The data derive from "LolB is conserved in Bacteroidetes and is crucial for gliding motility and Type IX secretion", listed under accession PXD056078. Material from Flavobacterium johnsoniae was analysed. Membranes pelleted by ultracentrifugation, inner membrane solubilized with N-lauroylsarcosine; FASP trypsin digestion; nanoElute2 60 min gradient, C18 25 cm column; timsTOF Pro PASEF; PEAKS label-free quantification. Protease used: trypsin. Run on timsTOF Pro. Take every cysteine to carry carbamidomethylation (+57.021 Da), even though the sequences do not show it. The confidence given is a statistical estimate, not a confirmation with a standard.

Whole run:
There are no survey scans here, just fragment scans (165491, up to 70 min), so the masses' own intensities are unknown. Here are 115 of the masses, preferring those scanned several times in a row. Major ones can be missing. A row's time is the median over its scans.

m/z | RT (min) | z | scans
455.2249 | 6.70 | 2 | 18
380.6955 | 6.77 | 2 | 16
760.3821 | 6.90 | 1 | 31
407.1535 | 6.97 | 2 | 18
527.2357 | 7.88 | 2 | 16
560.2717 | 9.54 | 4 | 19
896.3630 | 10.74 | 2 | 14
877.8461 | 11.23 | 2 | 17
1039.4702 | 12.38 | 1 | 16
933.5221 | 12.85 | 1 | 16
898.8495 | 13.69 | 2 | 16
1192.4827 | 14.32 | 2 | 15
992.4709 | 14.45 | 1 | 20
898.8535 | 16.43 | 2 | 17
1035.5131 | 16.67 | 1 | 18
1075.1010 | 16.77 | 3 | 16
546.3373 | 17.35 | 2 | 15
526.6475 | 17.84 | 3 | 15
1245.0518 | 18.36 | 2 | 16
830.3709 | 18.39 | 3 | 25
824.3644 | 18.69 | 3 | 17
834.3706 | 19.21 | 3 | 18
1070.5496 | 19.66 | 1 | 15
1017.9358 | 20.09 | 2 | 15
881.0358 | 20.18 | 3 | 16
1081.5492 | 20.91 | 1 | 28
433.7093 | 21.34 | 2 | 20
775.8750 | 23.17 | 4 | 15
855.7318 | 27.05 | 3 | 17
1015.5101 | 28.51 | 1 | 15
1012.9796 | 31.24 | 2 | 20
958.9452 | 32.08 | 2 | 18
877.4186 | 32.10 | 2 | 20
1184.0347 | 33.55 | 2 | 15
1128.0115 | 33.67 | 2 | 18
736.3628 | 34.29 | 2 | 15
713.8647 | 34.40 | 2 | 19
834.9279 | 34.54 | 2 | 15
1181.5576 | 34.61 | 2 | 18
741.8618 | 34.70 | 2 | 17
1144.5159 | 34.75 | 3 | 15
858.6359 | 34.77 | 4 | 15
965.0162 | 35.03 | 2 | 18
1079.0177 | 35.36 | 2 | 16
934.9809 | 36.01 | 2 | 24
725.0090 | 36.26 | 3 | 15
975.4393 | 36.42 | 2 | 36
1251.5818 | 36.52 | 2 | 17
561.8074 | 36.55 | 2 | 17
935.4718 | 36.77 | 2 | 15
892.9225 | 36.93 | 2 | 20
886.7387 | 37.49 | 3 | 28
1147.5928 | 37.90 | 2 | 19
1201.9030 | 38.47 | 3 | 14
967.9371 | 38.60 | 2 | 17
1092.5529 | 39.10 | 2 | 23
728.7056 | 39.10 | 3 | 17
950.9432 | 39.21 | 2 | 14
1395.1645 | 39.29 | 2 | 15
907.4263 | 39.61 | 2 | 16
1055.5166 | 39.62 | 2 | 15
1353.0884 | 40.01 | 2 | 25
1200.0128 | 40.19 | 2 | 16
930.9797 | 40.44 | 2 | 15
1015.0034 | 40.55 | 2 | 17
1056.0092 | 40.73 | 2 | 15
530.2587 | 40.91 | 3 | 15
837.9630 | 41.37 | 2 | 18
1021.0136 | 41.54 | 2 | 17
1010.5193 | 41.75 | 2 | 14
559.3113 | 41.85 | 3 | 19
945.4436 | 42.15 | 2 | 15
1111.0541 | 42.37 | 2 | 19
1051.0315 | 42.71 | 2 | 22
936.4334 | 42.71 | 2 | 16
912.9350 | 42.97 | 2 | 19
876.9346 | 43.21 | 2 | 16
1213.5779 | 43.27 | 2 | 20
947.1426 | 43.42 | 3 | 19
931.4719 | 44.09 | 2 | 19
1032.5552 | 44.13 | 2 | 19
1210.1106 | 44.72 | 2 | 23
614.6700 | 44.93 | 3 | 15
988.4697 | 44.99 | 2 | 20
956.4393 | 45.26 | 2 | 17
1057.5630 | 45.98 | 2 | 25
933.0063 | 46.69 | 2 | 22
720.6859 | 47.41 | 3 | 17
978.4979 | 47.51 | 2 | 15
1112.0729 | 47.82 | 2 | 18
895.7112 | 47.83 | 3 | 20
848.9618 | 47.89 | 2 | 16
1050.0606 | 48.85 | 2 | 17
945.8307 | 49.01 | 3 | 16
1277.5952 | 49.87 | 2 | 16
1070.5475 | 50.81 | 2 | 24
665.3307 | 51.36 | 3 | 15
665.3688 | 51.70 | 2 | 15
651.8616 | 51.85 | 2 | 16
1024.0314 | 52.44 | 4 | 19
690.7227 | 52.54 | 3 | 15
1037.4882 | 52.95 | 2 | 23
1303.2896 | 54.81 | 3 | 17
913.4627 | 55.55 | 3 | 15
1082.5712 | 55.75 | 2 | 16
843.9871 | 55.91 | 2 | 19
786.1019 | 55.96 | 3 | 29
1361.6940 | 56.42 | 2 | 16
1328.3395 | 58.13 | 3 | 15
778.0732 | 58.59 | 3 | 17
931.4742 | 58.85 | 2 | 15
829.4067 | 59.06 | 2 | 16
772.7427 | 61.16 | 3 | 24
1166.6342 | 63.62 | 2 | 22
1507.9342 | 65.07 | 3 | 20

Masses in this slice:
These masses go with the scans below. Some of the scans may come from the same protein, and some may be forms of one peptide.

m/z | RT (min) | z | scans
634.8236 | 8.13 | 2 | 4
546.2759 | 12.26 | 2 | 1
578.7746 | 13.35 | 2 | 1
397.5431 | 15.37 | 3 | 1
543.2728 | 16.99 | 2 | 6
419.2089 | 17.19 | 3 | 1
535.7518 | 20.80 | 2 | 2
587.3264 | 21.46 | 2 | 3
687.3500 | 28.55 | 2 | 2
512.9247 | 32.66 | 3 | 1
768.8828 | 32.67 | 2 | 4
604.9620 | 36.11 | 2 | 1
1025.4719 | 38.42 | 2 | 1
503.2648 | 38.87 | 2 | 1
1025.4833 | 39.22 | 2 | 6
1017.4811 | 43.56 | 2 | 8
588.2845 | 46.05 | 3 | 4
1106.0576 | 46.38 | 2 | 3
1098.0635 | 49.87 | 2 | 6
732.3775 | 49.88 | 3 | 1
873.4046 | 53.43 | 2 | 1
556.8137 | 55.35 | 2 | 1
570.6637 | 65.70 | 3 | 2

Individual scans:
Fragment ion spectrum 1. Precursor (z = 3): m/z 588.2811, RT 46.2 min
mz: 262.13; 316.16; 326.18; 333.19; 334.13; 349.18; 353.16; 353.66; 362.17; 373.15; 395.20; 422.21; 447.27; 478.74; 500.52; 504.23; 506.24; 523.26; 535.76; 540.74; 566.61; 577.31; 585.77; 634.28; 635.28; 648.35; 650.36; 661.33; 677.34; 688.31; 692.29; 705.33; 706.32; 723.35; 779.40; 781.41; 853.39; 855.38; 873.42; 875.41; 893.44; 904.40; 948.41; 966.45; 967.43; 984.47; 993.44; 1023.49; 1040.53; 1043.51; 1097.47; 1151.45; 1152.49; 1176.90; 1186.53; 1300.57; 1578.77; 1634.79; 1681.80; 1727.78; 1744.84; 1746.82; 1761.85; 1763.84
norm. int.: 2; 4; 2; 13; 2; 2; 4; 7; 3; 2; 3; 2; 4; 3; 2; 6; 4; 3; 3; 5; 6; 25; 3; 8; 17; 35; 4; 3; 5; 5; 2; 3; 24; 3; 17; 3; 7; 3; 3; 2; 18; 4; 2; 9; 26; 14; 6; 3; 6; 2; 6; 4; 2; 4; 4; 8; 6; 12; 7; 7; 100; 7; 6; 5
Fragment ions:
333.19,y2 +WK
577.31,y4 +ML
648.35,y5 +A
779.40,y6 +M
893.44,y7 +N
1634.79,y14
523.26,b5
262.13,b5++
723.35,b7 +EA
362.17,b7++
984.47,b9 +FN
1186.53,b11 +MA
316.16,y2-NH3
1023.49,y8-NH3
506.24,b5-NH3
635.28,b6-NH3
705.33,b7-H2O
706.32,b7-NH3
353.66,b7-NH3++
853.39,b8-NH3
966.45,b9-H2O
967.43,b9-NH3
334.13,int. MAM
Assignment: QGSLHEAFNMAMLWK
Estimated confidence: 0.99
From: Pyruvate dehydrogenase E1 component subunit alpha (pdhA, A0A1M5GET3)

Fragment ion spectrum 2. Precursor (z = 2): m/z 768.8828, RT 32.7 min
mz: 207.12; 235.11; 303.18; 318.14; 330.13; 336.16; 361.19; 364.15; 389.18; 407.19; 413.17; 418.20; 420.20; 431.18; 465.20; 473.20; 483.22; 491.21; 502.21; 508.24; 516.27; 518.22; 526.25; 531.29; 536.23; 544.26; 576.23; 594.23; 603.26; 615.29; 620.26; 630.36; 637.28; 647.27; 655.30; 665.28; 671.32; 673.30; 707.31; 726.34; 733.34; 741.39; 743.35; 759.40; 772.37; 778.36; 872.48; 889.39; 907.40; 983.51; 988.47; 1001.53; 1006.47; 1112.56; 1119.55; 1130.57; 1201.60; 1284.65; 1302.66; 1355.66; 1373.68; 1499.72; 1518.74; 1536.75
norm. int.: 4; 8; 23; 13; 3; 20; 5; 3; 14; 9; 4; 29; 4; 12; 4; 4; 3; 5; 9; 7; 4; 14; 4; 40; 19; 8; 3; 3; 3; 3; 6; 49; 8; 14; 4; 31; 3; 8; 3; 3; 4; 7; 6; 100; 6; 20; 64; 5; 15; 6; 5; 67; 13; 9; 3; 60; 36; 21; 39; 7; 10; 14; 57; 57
Fragment ions:
303.18,y2 +QR
418.20,y3 +D
531.29,y4 +I
630.36,y5 +V
759.40,y6 +E
872.48,y7 +I
1001.53,y8 +E
1130.57,y9 +E
1201.60,y10 +A
1302.66,y11 +T
1373.68,y12 +A
235.11,b2 +YA
336.16,b3 +T
407.19,b4 +A
536.23,b5 +E
665.28,b6 +E
778.36,b7 +I
907.40,b8 +E
1006.47,b9 +V
1119.55,b10 +I
741.39,y6-H2O
983.51,y8-H2O
1112.56,y9-H2O
1284.65,y11-H2O
318.14,b3-H2O
389.18,b4-H2O
518.22,b5-H2O
647.27,b6-H2O
889.39,b8-H2O
988.47,b9-H2O
207.12,a2
508.24,a5
637.28,a6
1536.75,p
330.13,int. AEE
431.18,int. TAEE
Assignment: YATAEEIEVIDQR
Estimated confidence: 0.99
From: Pyruvate dehydrogenase E1 component subunit alpha (pdhA, A0A1M5GET3)

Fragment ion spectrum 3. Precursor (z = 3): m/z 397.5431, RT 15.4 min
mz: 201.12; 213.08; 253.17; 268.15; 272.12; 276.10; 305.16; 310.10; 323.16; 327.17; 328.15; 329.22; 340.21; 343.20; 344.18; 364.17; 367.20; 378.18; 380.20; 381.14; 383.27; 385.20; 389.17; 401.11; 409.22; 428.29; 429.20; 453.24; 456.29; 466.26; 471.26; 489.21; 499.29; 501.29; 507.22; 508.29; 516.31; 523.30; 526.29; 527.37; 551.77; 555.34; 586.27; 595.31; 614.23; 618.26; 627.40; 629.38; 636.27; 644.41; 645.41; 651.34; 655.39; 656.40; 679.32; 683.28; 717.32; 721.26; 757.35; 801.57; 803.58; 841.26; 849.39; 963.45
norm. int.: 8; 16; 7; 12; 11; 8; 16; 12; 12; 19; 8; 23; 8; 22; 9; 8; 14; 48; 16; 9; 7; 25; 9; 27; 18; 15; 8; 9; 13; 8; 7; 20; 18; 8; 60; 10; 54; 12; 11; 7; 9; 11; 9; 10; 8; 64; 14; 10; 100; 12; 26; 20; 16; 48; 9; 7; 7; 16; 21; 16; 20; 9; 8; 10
Fragment ions:
378.18,y3 +CAK
507.22,y4 +E
636.27,y5 +E
963.45,y8 +DLV
343.20,b3 +VKD
456.29,b4 +L
555.34,b5 +V
201.12,y2-NH3
489.21,y4-H2O
618.26,y5-H2O
717.32,y6-H2O
428.29,a4
Assignment: VKDLVEECAK
Estimated confidence: 0.99
From: Pyruvate dehydrogenase E1 component subunit alpha (pdhA, A0A1M5GET3)

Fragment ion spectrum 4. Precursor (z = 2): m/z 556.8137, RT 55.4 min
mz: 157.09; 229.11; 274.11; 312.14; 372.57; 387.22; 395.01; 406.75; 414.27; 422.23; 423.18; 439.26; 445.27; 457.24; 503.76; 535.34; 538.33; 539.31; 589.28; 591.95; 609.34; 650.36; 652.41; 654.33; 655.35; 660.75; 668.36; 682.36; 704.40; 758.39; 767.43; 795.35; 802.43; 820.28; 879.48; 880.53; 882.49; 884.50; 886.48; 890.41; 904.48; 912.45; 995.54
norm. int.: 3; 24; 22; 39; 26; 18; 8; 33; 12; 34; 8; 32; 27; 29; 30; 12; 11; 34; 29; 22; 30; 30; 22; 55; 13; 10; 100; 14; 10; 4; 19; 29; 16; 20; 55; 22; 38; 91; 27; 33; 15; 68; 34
Fragment ions:
445.27,y4
884.50,y8
439.26,b4
668.36,b6 +TQ
767.43,b7 +V
880.53,b8 +L
995.54,b9 +D
650.36,b6-H2O
652.41,int. PITQVL
Assignment: IDPITQVLDV
Estimated confidence: 0.99
From: Pyruvate dehydrogenase E1 component subunit alpha (pdhA, A0A1M5GET3)

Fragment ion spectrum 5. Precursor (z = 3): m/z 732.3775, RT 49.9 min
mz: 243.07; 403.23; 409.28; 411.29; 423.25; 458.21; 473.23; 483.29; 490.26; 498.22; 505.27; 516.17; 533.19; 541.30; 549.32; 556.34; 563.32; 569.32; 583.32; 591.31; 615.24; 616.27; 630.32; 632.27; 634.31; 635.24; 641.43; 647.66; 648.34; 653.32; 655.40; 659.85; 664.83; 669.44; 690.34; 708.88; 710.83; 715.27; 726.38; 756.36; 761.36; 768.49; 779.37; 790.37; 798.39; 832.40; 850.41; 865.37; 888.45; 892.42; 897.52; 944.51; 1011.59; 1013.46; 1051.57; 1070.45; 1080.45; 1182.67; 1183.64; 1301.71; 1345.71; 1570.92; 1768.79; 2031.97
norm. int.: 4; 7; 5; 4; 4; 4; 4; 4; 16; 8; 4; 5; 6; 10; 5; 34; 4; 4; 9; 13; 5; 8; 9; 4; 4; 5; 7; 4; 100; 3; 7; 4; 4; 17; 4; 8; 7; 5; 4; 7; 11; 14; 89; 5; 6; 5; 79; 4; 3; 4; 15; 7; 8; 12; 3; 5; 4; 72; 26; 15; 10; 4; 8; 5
Fragment ions:
403.23,y3 +VER
490.26,y4 +S
591.31,y5 +T
648.34,y6 +G
779.37,y7 +M
850.41,y8 +A
1013.46,y9 +Y
409.28,b4
669.44,b6 +FI
768.49,b7 +V
1011.59,b9 +EN
1182.67,b11 +NG
1345.71,b12 +Y
473.23,y4-NH3
630.32,y6-H2O
761.36,y7-H2O
832.40,y8-H2O
726.38,p-H2O+++
Assignment: LPVVFIVENNGYAMGTSVER
Estimated confidence: 0.99
From: Pyruvate dehydrogenase E1 component subunit alpha (pdhA, A0A1M5GET3)

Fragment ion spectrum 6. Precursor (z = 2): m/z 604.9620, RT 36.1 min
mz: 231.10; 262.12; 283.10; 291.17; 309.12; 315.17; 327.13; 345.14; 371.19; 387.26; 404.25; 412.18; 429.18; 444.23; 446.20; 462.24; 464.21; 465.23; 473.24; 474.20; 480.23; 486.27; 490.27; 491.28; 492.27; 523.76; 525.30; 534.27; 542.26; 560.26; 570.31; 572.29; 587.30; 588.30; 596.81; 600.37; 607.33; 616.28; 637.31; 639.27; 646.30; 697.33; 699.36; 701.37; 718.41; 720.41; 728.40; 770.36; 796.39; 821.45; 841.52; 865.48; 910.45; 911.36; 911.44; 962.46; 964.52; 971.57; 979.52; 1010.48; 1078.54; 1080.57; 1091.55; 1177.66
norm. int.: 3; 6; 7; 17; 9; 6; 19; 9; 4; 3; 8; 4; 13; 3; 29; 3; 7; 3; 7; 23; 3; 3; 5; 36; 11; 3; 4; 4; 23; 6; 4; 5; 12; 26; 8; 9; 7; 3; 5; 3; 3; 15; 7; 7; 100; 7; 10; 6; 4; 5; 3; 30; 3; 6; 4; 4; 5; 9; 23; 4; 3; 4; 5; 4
Fragment ions: nothing assigned
Assignment: not identified
Part of the spectrum fits: ETNFLNSLSGK (2+, m/z 605.31): b2 231.10, y3 291.17, b3 345.14, y4 404.25, y5 491.28, y7 718.41, y8 865.48, y9 979.52, y10 1080.57

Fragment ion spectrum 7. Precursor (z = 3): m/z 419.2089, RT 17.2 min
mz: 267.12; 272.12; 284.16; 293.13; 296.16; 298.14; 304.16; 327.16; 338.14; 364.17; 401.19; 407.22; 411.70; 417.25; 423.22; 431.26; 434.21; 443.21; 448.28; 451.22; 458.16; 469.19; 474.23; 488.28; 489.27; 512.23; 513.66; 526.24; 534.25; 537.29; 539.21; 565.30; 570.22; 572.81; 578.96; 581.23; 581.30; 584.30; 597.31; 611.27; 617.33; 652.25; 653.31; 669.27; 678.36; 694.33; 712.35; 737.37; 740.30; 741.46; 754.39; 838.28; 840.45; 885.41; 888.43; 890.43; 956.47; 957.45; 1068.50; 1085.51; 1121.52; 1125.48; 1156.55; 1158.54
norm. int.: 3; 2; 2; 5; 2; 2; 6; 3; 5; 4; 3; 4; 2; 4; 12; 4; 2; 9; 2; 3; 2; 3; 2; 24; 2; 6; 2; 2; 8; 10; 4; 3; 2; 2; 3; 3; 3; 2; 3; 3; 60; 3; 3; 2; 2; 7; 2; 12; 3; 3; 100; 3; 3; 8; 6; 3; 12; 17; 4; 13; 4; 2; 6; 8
Fragment ions:
304.16,y2 +ER
417.25,y3 +I
488.28,y4 +A
617.33,y5 +E
754.39,y6 +H
885.41,y7 +M
443.21,y7++
956.47,y8 +A
1085.51,y9 +E
1156.55,y10 +A
737.37,y6-NH3
434.21,y7-H2O++
1068.50,y9-NH3
534.25,y9-H2O++
272.12,int. AEA
469.19,int. EAMH
Assignment: VAEAMHEAIER
Estimated confidence: 0.99
From: Pyruvate dehydrogenase E1 component subunit alpha (pdhA, A0A1M5GET3)

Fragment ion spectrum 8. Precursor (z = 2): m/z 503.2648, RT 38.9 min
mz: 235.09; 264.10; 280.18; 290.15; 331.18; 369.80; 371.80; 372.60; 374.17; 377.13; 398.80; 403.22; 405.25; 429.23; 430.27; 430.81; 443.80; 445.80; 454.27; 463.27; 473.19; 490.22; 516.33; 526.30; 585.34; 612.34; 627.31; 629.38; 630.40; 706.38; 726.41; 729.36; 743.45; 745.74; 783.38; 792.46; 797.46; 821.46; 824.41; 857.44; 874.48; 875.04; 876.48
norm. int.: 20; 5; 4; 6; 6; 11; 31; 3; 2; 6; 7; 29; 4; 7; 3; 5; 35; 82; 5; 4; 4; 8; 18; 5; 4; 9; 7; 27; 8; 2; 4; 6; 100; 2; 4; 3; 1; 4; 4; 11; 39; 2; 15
Fragment ions:
290.15,y2 +DR
403.22,y3 +I
743.45,y6 +NLL
874.48,y7 +M
377.13,b3 +MMN
490.22,b4 +L
726.41,y6-NH3
857.44,y7-NH3
429.23,y7-NH3++
473.19,b4-NH3
235.09,a2
Assignment: MMNLLIDR
Estimated confidence: 0.99
From: Glyoxalase (SAMN05444388_110141, A0A1M5SUF9)

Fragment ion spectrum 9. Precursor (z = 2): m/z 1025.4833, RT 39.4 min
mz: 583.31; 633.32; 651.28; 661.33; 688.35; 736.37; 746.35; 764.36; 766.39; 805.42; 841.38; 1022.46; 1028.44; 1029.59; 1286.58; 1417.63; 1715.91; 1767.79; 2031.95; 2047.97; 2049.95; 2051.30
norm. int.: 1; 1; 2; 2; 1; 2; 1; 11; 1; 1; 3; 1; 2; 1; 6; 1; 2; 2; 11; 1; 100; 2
Fragment ions:
661.33,y6
1286.58,y12
1417.63,y13 +M
764.36,b7
746.35,b7-H2O
736.37,a7
2049.95,p
Assignment: LGLGYEMPCGPVDGM[Oxidation]NPVK
Estimated confidence: 0.60
Alternatives: other (prob. 0.40)
From: Pyruvate dehydrogenase E1 component subunit alpha (pdhA, A0A1M5GET3), if the peptide is right

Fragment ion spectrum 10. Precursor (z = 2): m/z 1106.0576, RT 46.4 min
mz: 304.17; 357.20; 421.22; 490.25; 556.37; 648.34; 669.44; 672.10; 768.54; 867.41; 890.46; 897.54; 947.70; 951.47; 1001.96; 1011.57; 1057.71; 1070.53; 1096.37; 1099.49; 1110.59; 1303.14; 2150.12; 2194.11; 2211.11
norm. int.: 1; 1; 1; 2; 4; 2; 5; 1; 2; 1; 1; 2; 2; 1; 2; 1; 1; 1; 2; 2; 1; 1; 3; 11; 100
Compared with scan 5, the neutral mass is about 15.99 Da heavier. Recurring here: scan 5's b6, b9, y4 and y6.
Fragment ions:
304.17,y2 +ER
490.25,y4 +SV
648.34,y6 +GT
951.47,y17++
669.44,b6
897.54,b8 +VE
1011.57,b9 +N
Assignment: LPVVFIVENNGYAM[Oxidation]GTSVER
Estimated confidence: 0.90
From: Pyruvate dehydrogenase E1 component subunit alpha (pdhA, A0A1M5GET3)

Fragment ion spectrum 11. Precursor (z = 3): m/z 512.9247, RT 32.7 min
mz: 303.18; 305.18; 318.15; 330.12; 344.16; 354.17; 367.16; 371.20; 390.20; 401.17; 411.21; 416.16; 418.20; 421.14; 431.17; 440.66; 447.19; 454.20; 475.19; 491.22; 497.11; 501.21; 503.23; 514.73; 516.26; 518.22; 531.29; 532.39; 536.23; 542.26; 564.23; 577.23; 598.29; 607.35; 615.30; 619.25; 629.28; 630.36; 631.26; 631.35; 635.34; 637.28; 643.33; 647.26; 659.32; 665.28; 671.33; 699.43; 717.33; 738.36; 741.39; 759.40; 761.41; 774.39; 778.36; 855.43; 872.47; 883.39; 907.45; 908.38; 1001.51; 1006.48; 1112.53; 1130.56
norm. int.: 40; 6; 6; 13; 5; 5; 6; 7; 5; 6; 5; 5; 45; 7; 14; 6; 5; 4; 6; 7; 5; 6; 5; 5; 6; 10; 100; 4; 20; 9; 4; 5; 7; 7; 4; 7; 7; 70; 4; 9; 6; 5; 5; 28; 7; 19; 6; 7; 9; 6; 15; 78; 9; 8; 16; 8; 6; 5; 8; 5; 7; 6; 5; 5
Same neutral mass as scan 2, in a different charge state and at about the same time. Recurring here: scan 2's b9, y2, y3, y4, y5, y6, y7 and y9.
Fragment ions:
303.18,y2 +QR
418.20,y3 +D
531.29,y4 +I
630.36,y5 +V
759.40,y6 +E
872.47,y7 +I
1130.56,y9 +EE
536.23,b5
665.28,b6 +E
778.36,b7 +I
1006.48,b9 +EV
401.17,y3-NH3
741.39,y6-H2O
371.20,y6-H2O++
643.33,y11-NH3++
318.15,b3-H2O
518.22,b5-H2O
647.26,b6-H2O
637.28,a6
Assignment: YATAEEIEVIDQR
Estimated confidence: 0.99
From: Pyruvate dehydrogenase E1 component subunit alpha (pdhA, A0A1M5GET3)

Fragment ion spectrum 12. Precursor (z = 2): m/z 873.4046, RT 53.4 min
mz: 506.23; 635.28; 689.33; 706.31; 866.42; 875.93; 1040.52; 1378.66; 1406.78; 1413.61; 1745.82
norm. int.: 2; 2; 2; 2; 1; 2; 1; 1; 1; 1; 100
Fragment ions:
1040.52,y8
689.33,y11++ +HEA
506.23,b5
635.28,b6 +E
706.31,b7 +A
1413.61,b13
1745.82,p
Assignment: [Gln->pyro-Glu]-QGSLHEAFNMAMLWK
Estimated confidence: 0.90
From: Pyruvate dehydrogenase E1 component subunit alpha (pdhA, A0A1M5GET3)

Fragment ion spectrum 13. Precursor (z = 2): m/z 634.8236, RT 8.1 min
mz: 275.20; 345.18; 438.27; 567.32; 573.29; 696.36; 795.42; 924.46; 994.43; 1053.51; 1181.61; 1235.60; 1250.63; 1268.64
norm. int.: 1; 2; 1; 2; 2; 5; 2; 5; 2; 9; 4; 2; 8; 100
Fragment ions:
438.27,y3 +YKK
567.32,y4 +E
696.36,y5 +E
795.42,y6 +V
924.46,y7 +E
1053.51,y8 +E
1181.61,y9 +K
345.18,b3 +SKE
573.29,b5 +EV
994.43,b8 +EEY
1268.64,p
Assignment: SKEEVEEYKK
Estimated confidence: 0.99
From: Pyruvate dehydrogenase E1 component subunit alpha (pdhA, A0A1M5GET3)

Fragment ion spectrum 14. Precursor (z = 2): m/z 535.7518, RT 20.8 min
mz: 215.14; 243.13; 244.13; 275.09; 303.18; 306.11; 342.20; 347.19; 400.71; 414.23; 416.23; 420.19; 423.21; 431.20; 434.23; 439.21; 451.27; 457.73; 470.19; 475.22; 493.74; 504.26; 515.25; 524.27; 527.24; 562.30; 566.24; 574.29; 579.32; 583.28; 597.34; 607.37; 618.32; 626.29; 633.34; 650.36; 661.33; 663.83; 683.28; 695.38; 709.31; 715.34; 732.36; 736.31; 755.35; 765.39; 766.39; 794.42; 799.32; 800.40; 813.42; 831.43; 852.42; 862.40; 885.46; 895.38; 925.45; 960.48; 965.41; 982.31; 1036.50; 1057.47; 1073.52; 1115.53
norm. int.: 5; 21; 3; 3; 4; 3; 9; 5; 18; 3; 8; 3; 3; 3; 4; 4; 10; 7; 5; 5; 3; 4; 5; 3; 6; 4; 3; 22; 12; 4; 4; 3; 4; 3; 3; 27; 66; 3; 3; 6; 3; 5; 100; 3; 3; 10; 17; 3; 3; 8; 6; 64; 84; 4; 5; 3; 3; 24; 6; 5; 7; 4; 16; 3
Fragment ions:
451.27,y3 +LYR
579.32,y4 +Q
650.36,y5 +A
765.39,y6 +D
852.42,y7 +S
306.11,b3 +SMS
562.30,y4-NH3
633.34,y5-NH3
527.24,p-NH3++
Assignment: SMSDAQLYR
Estimated confidence: 0.99
From: Pyruvate dehydrogenase E1 component subunit alpha (pdhA, A0A1M5GET3)

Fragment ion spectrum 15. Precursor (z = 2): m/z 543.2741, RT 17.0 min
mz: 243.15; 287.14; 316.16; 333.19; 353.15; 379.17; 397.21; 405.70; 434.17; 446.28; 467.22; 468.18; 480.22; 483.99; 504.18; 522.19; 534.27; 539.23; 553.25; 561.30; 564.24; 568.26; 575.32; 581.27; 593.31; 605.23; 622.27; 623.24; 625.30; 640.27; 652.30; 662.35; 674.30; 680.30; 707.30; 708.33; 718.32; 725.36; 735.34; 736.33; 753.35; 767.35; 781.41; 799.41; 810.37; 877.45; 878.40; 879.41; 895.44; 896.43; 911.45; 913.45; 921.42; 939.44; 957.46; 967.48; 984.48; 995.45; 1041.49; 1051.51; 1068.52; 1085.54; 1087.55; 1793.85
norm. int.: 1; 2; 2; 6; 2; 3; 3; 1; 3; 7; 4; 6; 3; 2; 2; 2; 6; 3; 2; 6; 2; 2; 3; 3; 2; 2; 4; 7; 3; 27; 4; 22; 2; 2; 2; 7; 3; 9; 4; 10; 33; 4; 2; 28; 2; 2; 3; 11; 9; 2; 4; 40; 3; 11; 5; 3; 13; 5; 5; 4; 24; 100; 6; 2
Fragment ions:
333.19,y2 +WK
446.28,y3 +I
561.30,y4 +D
662.35,y5 +T
799.41,y6 +H
913.45,y7 +N
984.48,y8 +A
287.14,b3 +TAN
640.27,b6 +HTD
753.35,b7 +I
939.44,b8 +W
316.16,y2-NH3
781.41,y6-H2O
895.44,y7-H2O
896.43,y7-NH3
967.48,y8-NH3
622.27,b6-H2O
623.24,b6-NH3
735.34,b7-H2O
736.33,b7-NH3
921.42,b8-H2O
725.36,a7
534.27,p-H2O++
1085.54,p
353.15,int. NHT
467.22,int. HTDI
468.18,int. NHTD
Assignment: TANHTDIWK
Estimated confidence: 0.99
From: Pyruvate dehydrogenase E1 component subunit alpha (pdhA, A0A1M5GET3)

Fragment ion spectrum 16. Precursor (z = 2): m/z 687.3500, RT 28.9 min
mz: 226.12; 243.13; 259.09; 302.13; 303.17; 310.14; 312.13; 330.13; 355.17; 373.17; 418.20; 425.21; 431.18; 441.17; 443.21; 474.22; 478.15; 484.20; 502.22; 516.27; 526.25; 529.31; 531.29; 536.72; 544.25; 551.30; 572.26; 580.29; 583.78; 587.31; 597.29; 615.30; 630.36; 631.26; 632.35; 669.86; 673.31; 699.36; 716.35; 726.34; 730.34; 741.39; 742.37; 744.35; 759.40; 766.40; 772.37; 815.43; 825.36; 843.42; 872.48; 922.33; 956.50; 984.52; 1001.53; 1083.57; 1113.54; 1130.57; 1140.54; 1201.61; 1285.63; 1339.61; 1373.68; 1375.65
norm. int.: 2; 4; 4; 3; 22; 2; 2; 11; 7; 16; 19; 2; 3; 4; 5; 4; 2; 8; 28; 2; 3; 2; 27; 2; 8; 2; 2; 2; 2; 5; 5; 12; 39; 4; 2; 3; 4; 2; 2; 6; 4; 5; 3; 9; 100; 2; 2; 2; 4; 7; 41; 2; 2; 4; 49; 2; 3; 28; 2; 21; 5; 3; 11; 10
Against scan 2, this peptide measures about 163.07 Da lighter. Recurring here: that scan's y3, y4, y5, y6, y7, y8, y9 and y10. Moved by the same mass: that scan's b5 to 373.17 (b4 here), b6 to 502.22 (b5 here), b7 to 615.30 (b6 here), b8 to 744.35 (b7 here), b9 to 843.42 (b8 here).
Fragment ions:
303.17,y2 +QR
418.20,y3 +D
531.29,y4 +I
630.36,y5 +V
759.40,y6 +E
872.48,y7 +I
1001.53,y8 +E
1130.57,y9 +E
1201.61,y10 +A
373.17,b4
502.22,b5 +E
615.30,b6 +I
744.35,b7 +E
843.42,b8 +V
956.50,b9 +I
741.39,y6-H2O
742.37,y6-NH3
1113.54,y9-NH3
1285.63,y11-NH3
226.12,b3-H2O
355.17,b4-H2O
484.20,b5-H2O
597.29,b6-H2O
726.34,b7-H2O
587.31,a6
716.35,a7
243.13,int. EI
302.13,int. TAE
330.13,int. AEE
431.18,int. TAEE
443.21,int. AEEI
Assignment: ATAEEIEVIDQR
Estimated confidence: 0.99
From: Pyruvate dehydrogenase E1 component subunit alpha (pdhA, A0A1M5GET3)

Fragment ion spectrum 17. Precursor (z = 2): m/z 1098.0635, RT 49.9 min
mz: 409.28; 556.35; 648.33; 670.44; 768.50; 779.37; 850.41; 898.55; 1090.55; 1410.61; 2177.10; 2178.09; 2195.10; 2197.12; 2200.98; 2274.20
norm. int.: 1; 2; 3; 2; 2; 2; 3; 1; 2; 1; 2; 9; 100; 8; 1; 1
The same neutral mass as scan 5, in a different charge state and at about the same time. Recurring here: that scan's b4, b7, y6, y7 and y8.
Fragment ions:
648.33,y6
779.37,y7 +M
850.41,y8 +A
409.28,b4
556.35,b5 +F
768.50,b7 +IV
1410.61,y13-NH3
2195.10,p
Assignment: LPVVFIVENNGYAMGTSVER
Estimated confidence: 0.90
From: Pyruvate dehydrogenase E1 component subunit alpha (pdhA, A0A1M5GET3)

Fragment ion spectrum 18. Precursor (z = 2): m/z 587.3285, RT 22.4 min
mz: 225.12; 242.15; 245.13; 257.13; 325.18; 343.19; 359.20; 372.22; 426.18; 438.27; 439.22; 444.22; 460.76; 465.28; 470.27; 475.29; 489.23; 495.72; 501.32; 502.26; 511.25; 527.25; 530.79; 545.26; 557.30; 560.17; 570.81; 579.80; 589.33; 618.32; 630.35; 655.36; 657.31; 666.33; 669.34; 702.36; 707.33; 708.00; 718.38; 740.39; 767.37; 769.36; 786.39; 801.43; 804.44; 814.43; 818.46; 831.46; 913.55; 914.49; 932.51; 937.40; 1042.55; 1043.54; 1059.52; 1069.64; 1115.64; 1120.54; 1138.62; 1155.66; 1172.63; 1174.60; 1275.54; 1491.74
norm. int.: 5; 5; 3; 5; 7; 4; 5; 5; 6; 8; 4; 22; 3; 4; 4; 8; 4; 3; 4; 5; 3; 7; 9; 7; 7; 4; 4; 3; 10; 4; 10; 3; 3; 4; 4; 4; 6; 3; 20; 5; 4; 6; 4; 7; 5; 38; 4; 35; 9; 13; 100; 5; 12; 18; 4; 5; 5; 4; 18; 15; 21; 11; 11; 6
Fragment ions:
475.29,y4
589.33,y5 +N
718.38,y6 +E
831.46,y7 +I
932.51,y8 +T
530.79,y9++ +Q
242.15,b2 +LQ
343.19,b3 +T
786.39,b7
814.43,y7-NH3
914.49,y8-H2O
1042.55,y9-H2O
1043.54,y9-NH3
225.12,b2-NH3
325.18,b3-H2O
438.27,b4-H2O
769.36,b7-NH3
Assignment: LQTIENSIQK
Estimated confidence: 0.99
From: Glyoxalase (SAMN05444388_110141, A0A1M5SUF9)

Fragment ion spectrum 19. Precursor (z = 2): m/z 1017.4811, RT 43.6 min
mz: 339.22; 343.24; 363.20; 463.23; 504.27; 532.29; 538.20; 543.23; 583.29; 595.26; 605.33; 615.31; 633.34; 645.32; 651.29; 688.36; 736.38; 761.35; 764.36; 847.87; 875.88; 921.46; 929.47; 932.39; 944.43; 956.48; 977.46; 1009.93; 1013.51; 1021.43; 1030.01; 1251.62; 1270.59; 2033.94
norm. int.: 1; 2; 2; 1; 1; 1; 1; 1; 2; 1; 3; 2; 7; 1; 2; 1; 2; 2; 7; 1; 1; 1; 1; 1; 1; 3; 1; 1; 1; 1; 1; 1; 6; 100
Fragment ions:
343.24,y3 +PVK
956.48,y9
1013.51,y10 +G
1270.59,y12 +PC
875.88,y16++
633.34,b6
764.36,b7 +M
1021.43,b9 +PC
615.31,b6-H2O
605.33,a6
2033.94,p
Assignment: LGLGYEMPCGPVDGMNPVK
Estimated confidence: 0.90
From: Pyruvate dehydrogenase E1 component subunit alpha (pdhA, A0A1M5GET3)

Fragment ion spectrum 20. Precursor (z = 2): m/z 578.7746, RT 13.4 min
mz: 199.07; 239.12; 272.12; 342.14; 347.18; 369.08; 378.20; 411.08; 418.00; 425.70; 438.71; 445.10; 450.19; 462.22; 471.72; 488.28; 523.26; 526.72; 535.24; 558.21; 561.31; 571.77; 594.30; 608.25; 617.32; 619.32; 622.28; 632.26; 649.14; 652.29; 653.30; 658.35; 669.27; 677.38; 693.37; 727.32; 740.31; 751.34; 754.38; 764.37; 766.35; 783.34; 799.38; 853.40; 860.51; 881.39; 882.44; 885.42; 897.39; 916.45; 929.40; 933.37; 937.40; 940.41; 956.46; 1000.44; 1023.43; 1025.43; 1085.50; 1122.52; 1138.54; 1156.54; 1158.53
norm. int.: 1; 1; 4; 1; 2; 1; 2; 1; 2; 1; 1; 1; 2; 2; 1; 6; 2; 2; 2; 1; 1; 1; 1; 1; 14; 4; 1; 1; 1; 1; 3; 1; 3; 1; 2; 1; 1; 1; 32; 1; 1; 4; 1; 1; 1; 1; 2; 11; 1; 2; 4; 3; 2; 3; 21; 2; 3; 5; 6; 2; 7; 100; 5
Against scan 7, this peptide measures about 99.07 Da lighter. The peaks in common include that scan's y4, y5, y6, y7, y8 and y9.
Fragment ions:
488.28,y4
617.32,y5 +E
754.38,y6 +H
885.42,y7 +M
956.46,y8 +A
1085.50,y9 +E
272.12,b3 +AEA
669.27,b6 +MHE
740.31,b7 +A
853.40,b8 +I
1156.54,p
Assignment: AEAMHEAIER
Estimated confidence: 0.99
From: Pyruvate dehydrogenase E1 component subunit alpha (pdhA, A0A1M5GET3)

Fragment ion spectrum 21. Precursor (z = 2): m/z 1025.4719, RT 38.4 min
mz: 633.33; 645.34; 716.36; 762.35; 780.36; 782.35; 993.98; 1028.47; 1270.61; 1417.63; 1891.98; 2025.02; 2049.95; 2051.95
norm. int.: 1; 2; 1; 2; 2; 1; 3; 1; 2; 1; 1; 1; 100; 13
Fragment ions:
645.34,y6
1417.63,y13
633.33,b6
780.36,b7 +M[Oxidation]
716.36,b7-CH4SO
762.35,b7-H2O
2049.95,p
Assignment: LGLGYEM[Oxidation]PCGPVDGMNPVK
Estimated confidence: 0.60
Alternatives: other (prob. 0.40)
From: Pyruvate dehydrogenase E1 component subunit alpha (pdhA, A0A1M5GET3), if the peptide is right

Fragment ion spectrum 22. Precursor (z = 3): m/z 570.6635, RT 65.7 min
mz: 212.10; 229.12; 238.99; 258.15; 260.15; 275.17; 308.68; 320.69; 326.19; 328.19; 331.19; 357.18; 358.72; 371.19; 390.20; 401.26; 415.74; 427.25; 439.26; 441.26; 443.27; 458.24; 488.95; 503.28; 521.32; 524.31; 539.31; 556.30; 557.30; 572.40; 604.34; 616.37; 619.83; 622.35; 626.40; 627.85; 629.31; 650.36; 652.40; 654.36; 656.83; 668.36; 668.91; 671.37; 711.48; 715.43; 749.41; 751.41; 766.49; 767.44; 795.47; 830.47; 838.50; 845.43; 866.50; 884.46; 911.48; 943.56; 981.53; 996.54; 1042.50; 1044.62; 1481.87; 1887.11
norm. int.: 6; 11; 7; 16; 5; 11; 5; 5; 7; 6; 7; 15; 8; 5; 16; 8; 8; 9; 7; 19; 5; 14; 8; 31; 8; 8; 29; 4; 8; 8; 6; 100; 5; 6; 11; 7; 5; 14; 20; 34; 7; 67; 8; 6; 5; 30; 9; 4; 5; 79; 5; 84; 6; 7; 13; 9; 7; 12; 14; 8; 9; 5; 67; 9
Relative to scan 4, this peptide measures about 597.36 Da heavier. The peaks in common include scan 4's b4, b6 and b7. Shifted by that mass: scan 4's y8 to 1481.87 (y13 here).
Fragment ions:
275.17,y2 +QK
390.20,y3 +D
503.28,y4 +L
616.37,y5 +I
308.68,y5++
715.43,y6 +V
830.47,y7 +D
415.74,y7++
943.56,y8 +L
1481.87,y13
229.12,b2 +ID
439.26,b4 +PI
668.36,b6 +TQ
767.44,b7 +V
258.15,y2-NH3
627.85,y11-NH3++
650.36,b6-H2O
749.41,b7-H2O
328.19,int. VLD
357.18,int. LDQ
652.40,int. PITQVL
Assignment: IDPITQVLDVILDQK
Estimated confidence: 0.99
From: Pyruvate dehydrogenase E1 component subunit alpha (pdhA, A0A1M5GET3)

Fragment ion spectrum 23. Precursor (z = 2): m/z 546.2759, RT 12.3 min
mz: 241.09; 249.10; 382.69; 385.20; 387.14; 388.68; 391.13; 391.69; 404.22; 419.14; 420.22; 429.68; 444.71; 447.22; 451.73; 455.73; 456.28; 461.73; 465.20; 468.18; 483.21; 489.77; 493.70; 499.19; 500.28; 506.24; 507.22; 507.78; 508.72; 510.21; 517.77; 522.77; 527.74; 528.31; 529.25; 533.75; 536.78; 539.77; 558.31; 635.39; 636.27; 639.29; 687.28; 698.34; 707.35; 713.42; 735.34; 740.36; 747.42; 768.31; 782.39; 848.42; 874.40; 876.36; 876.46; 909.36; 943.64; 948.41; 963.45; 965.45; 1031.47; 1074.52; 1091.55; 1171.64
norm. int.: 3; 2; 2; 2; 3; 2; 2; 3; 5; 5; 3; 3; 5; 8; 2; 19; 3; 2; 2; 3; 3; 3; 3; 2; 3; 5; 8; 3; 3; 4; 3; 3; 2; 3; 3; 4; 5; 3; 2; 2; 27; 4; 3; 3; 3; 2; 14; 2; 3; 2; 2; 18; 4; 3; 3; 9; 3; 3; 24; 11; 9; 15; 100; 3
Compared with scan 3, the neutral mass is about 99.07 Da lighter. Shared peaks include that scan's y4, y5 and y8. Moved by the same mass: scan 3's b5 to 456.28 (b4 here).
Fragment ions:
507.22,y4
636.27,y5 +E
735.34,y6 +V
848.42,y7 +L
963.45,y8 +D
456.28,b4
874.40,b7 +EEC
1091.55,p
Assignment: KDLVEECAK
Estimated confidence: 0.99
From: Pyruvate dehydrogenase E1 component subunit alpha (pdhA, A0A1M5GET3)

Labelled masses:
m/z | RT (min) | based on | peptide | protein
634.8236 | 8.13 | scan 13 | SKEEVEEYKK | pdhA
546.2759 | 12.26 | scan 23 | KDLVEECAK | pdhA
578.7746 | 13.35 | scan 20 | AEAMHEAIER | pdhA
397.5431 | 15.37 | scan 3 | VKDLVEECAK | pdhA
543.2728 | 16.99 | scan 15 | TANHTDIWK | pdhA
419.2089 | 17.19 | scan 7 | VAEAMHEAIER | pdhA
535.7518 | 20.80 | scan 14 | SMSDAQLYR | pdhA
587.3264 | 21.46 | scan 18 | LQTIENSIQK | Glyoxalase (A0A1M5SUF9)
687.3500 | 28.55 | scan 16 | ATAEEIEVIDQR | pdhA
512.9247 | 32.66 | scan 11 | YATAEEIEVIDQR | pdhA
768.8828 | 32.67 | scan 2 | YATAEEIEVIDQR | pdhA
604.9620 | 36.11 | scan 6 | unlabelled | -
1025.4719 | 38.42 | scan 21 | LGLGYEM[Oxidation]PCGPVDGMNPVK (uncertain) | pdhA, if the peptide is right
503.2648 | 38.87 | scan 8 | MMNLLIDR | Glyoxalase (A0A1M5SUF9)
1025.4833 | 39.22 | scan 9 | LGLGYEMPCGPVDGM[Oxidation]NPVK (uncertain) | pdhA, if the peptide is right
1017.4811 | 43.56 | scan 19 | LGLGYEMPCGPVDGMNPVK | pdhA
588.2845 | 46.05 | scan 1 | QGSLHEAFNMAMLWK | pdhA
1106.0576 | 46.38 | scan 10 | LPVVFIVENNGYAM[Oxidation]GTSVER | pdhA
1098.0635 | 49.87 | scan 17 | LPVVFIVENNGYAMGTSVER | pdhA
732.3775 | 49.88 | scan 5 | LPVVFIVENNGYAMGTSVER | pdhA
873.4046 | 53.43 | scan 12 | [Gln->pyro-Glu]-QGSLHEAFNMAMLWK | pdhA
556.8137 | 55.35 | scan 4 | IDPITQVLDV | pdhA
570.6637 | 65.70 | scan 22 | IDPITQVLDVILDQK | pdhA

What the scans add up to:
- Scans 1, 2, 3, 4, 5, 7, 10, 11, 12, 13, 14, 15, 16, 17, 19, 20, 22 and 23: 14 peptides of Pyruvate dehydrogenase E1 component subunit alpha (pdhA, A0A1M5GET3). These scans cover residues 152-225 and 246-302 of its 332 residues. Scans 9 and 21 may belong here too.
- Scans 8 and 18: 2 peptides of Glyoxalase (SAMN05444388_110141, A0A1M5SUF9). These scans cover residues 69-78 and 113-120 of its 135 residues.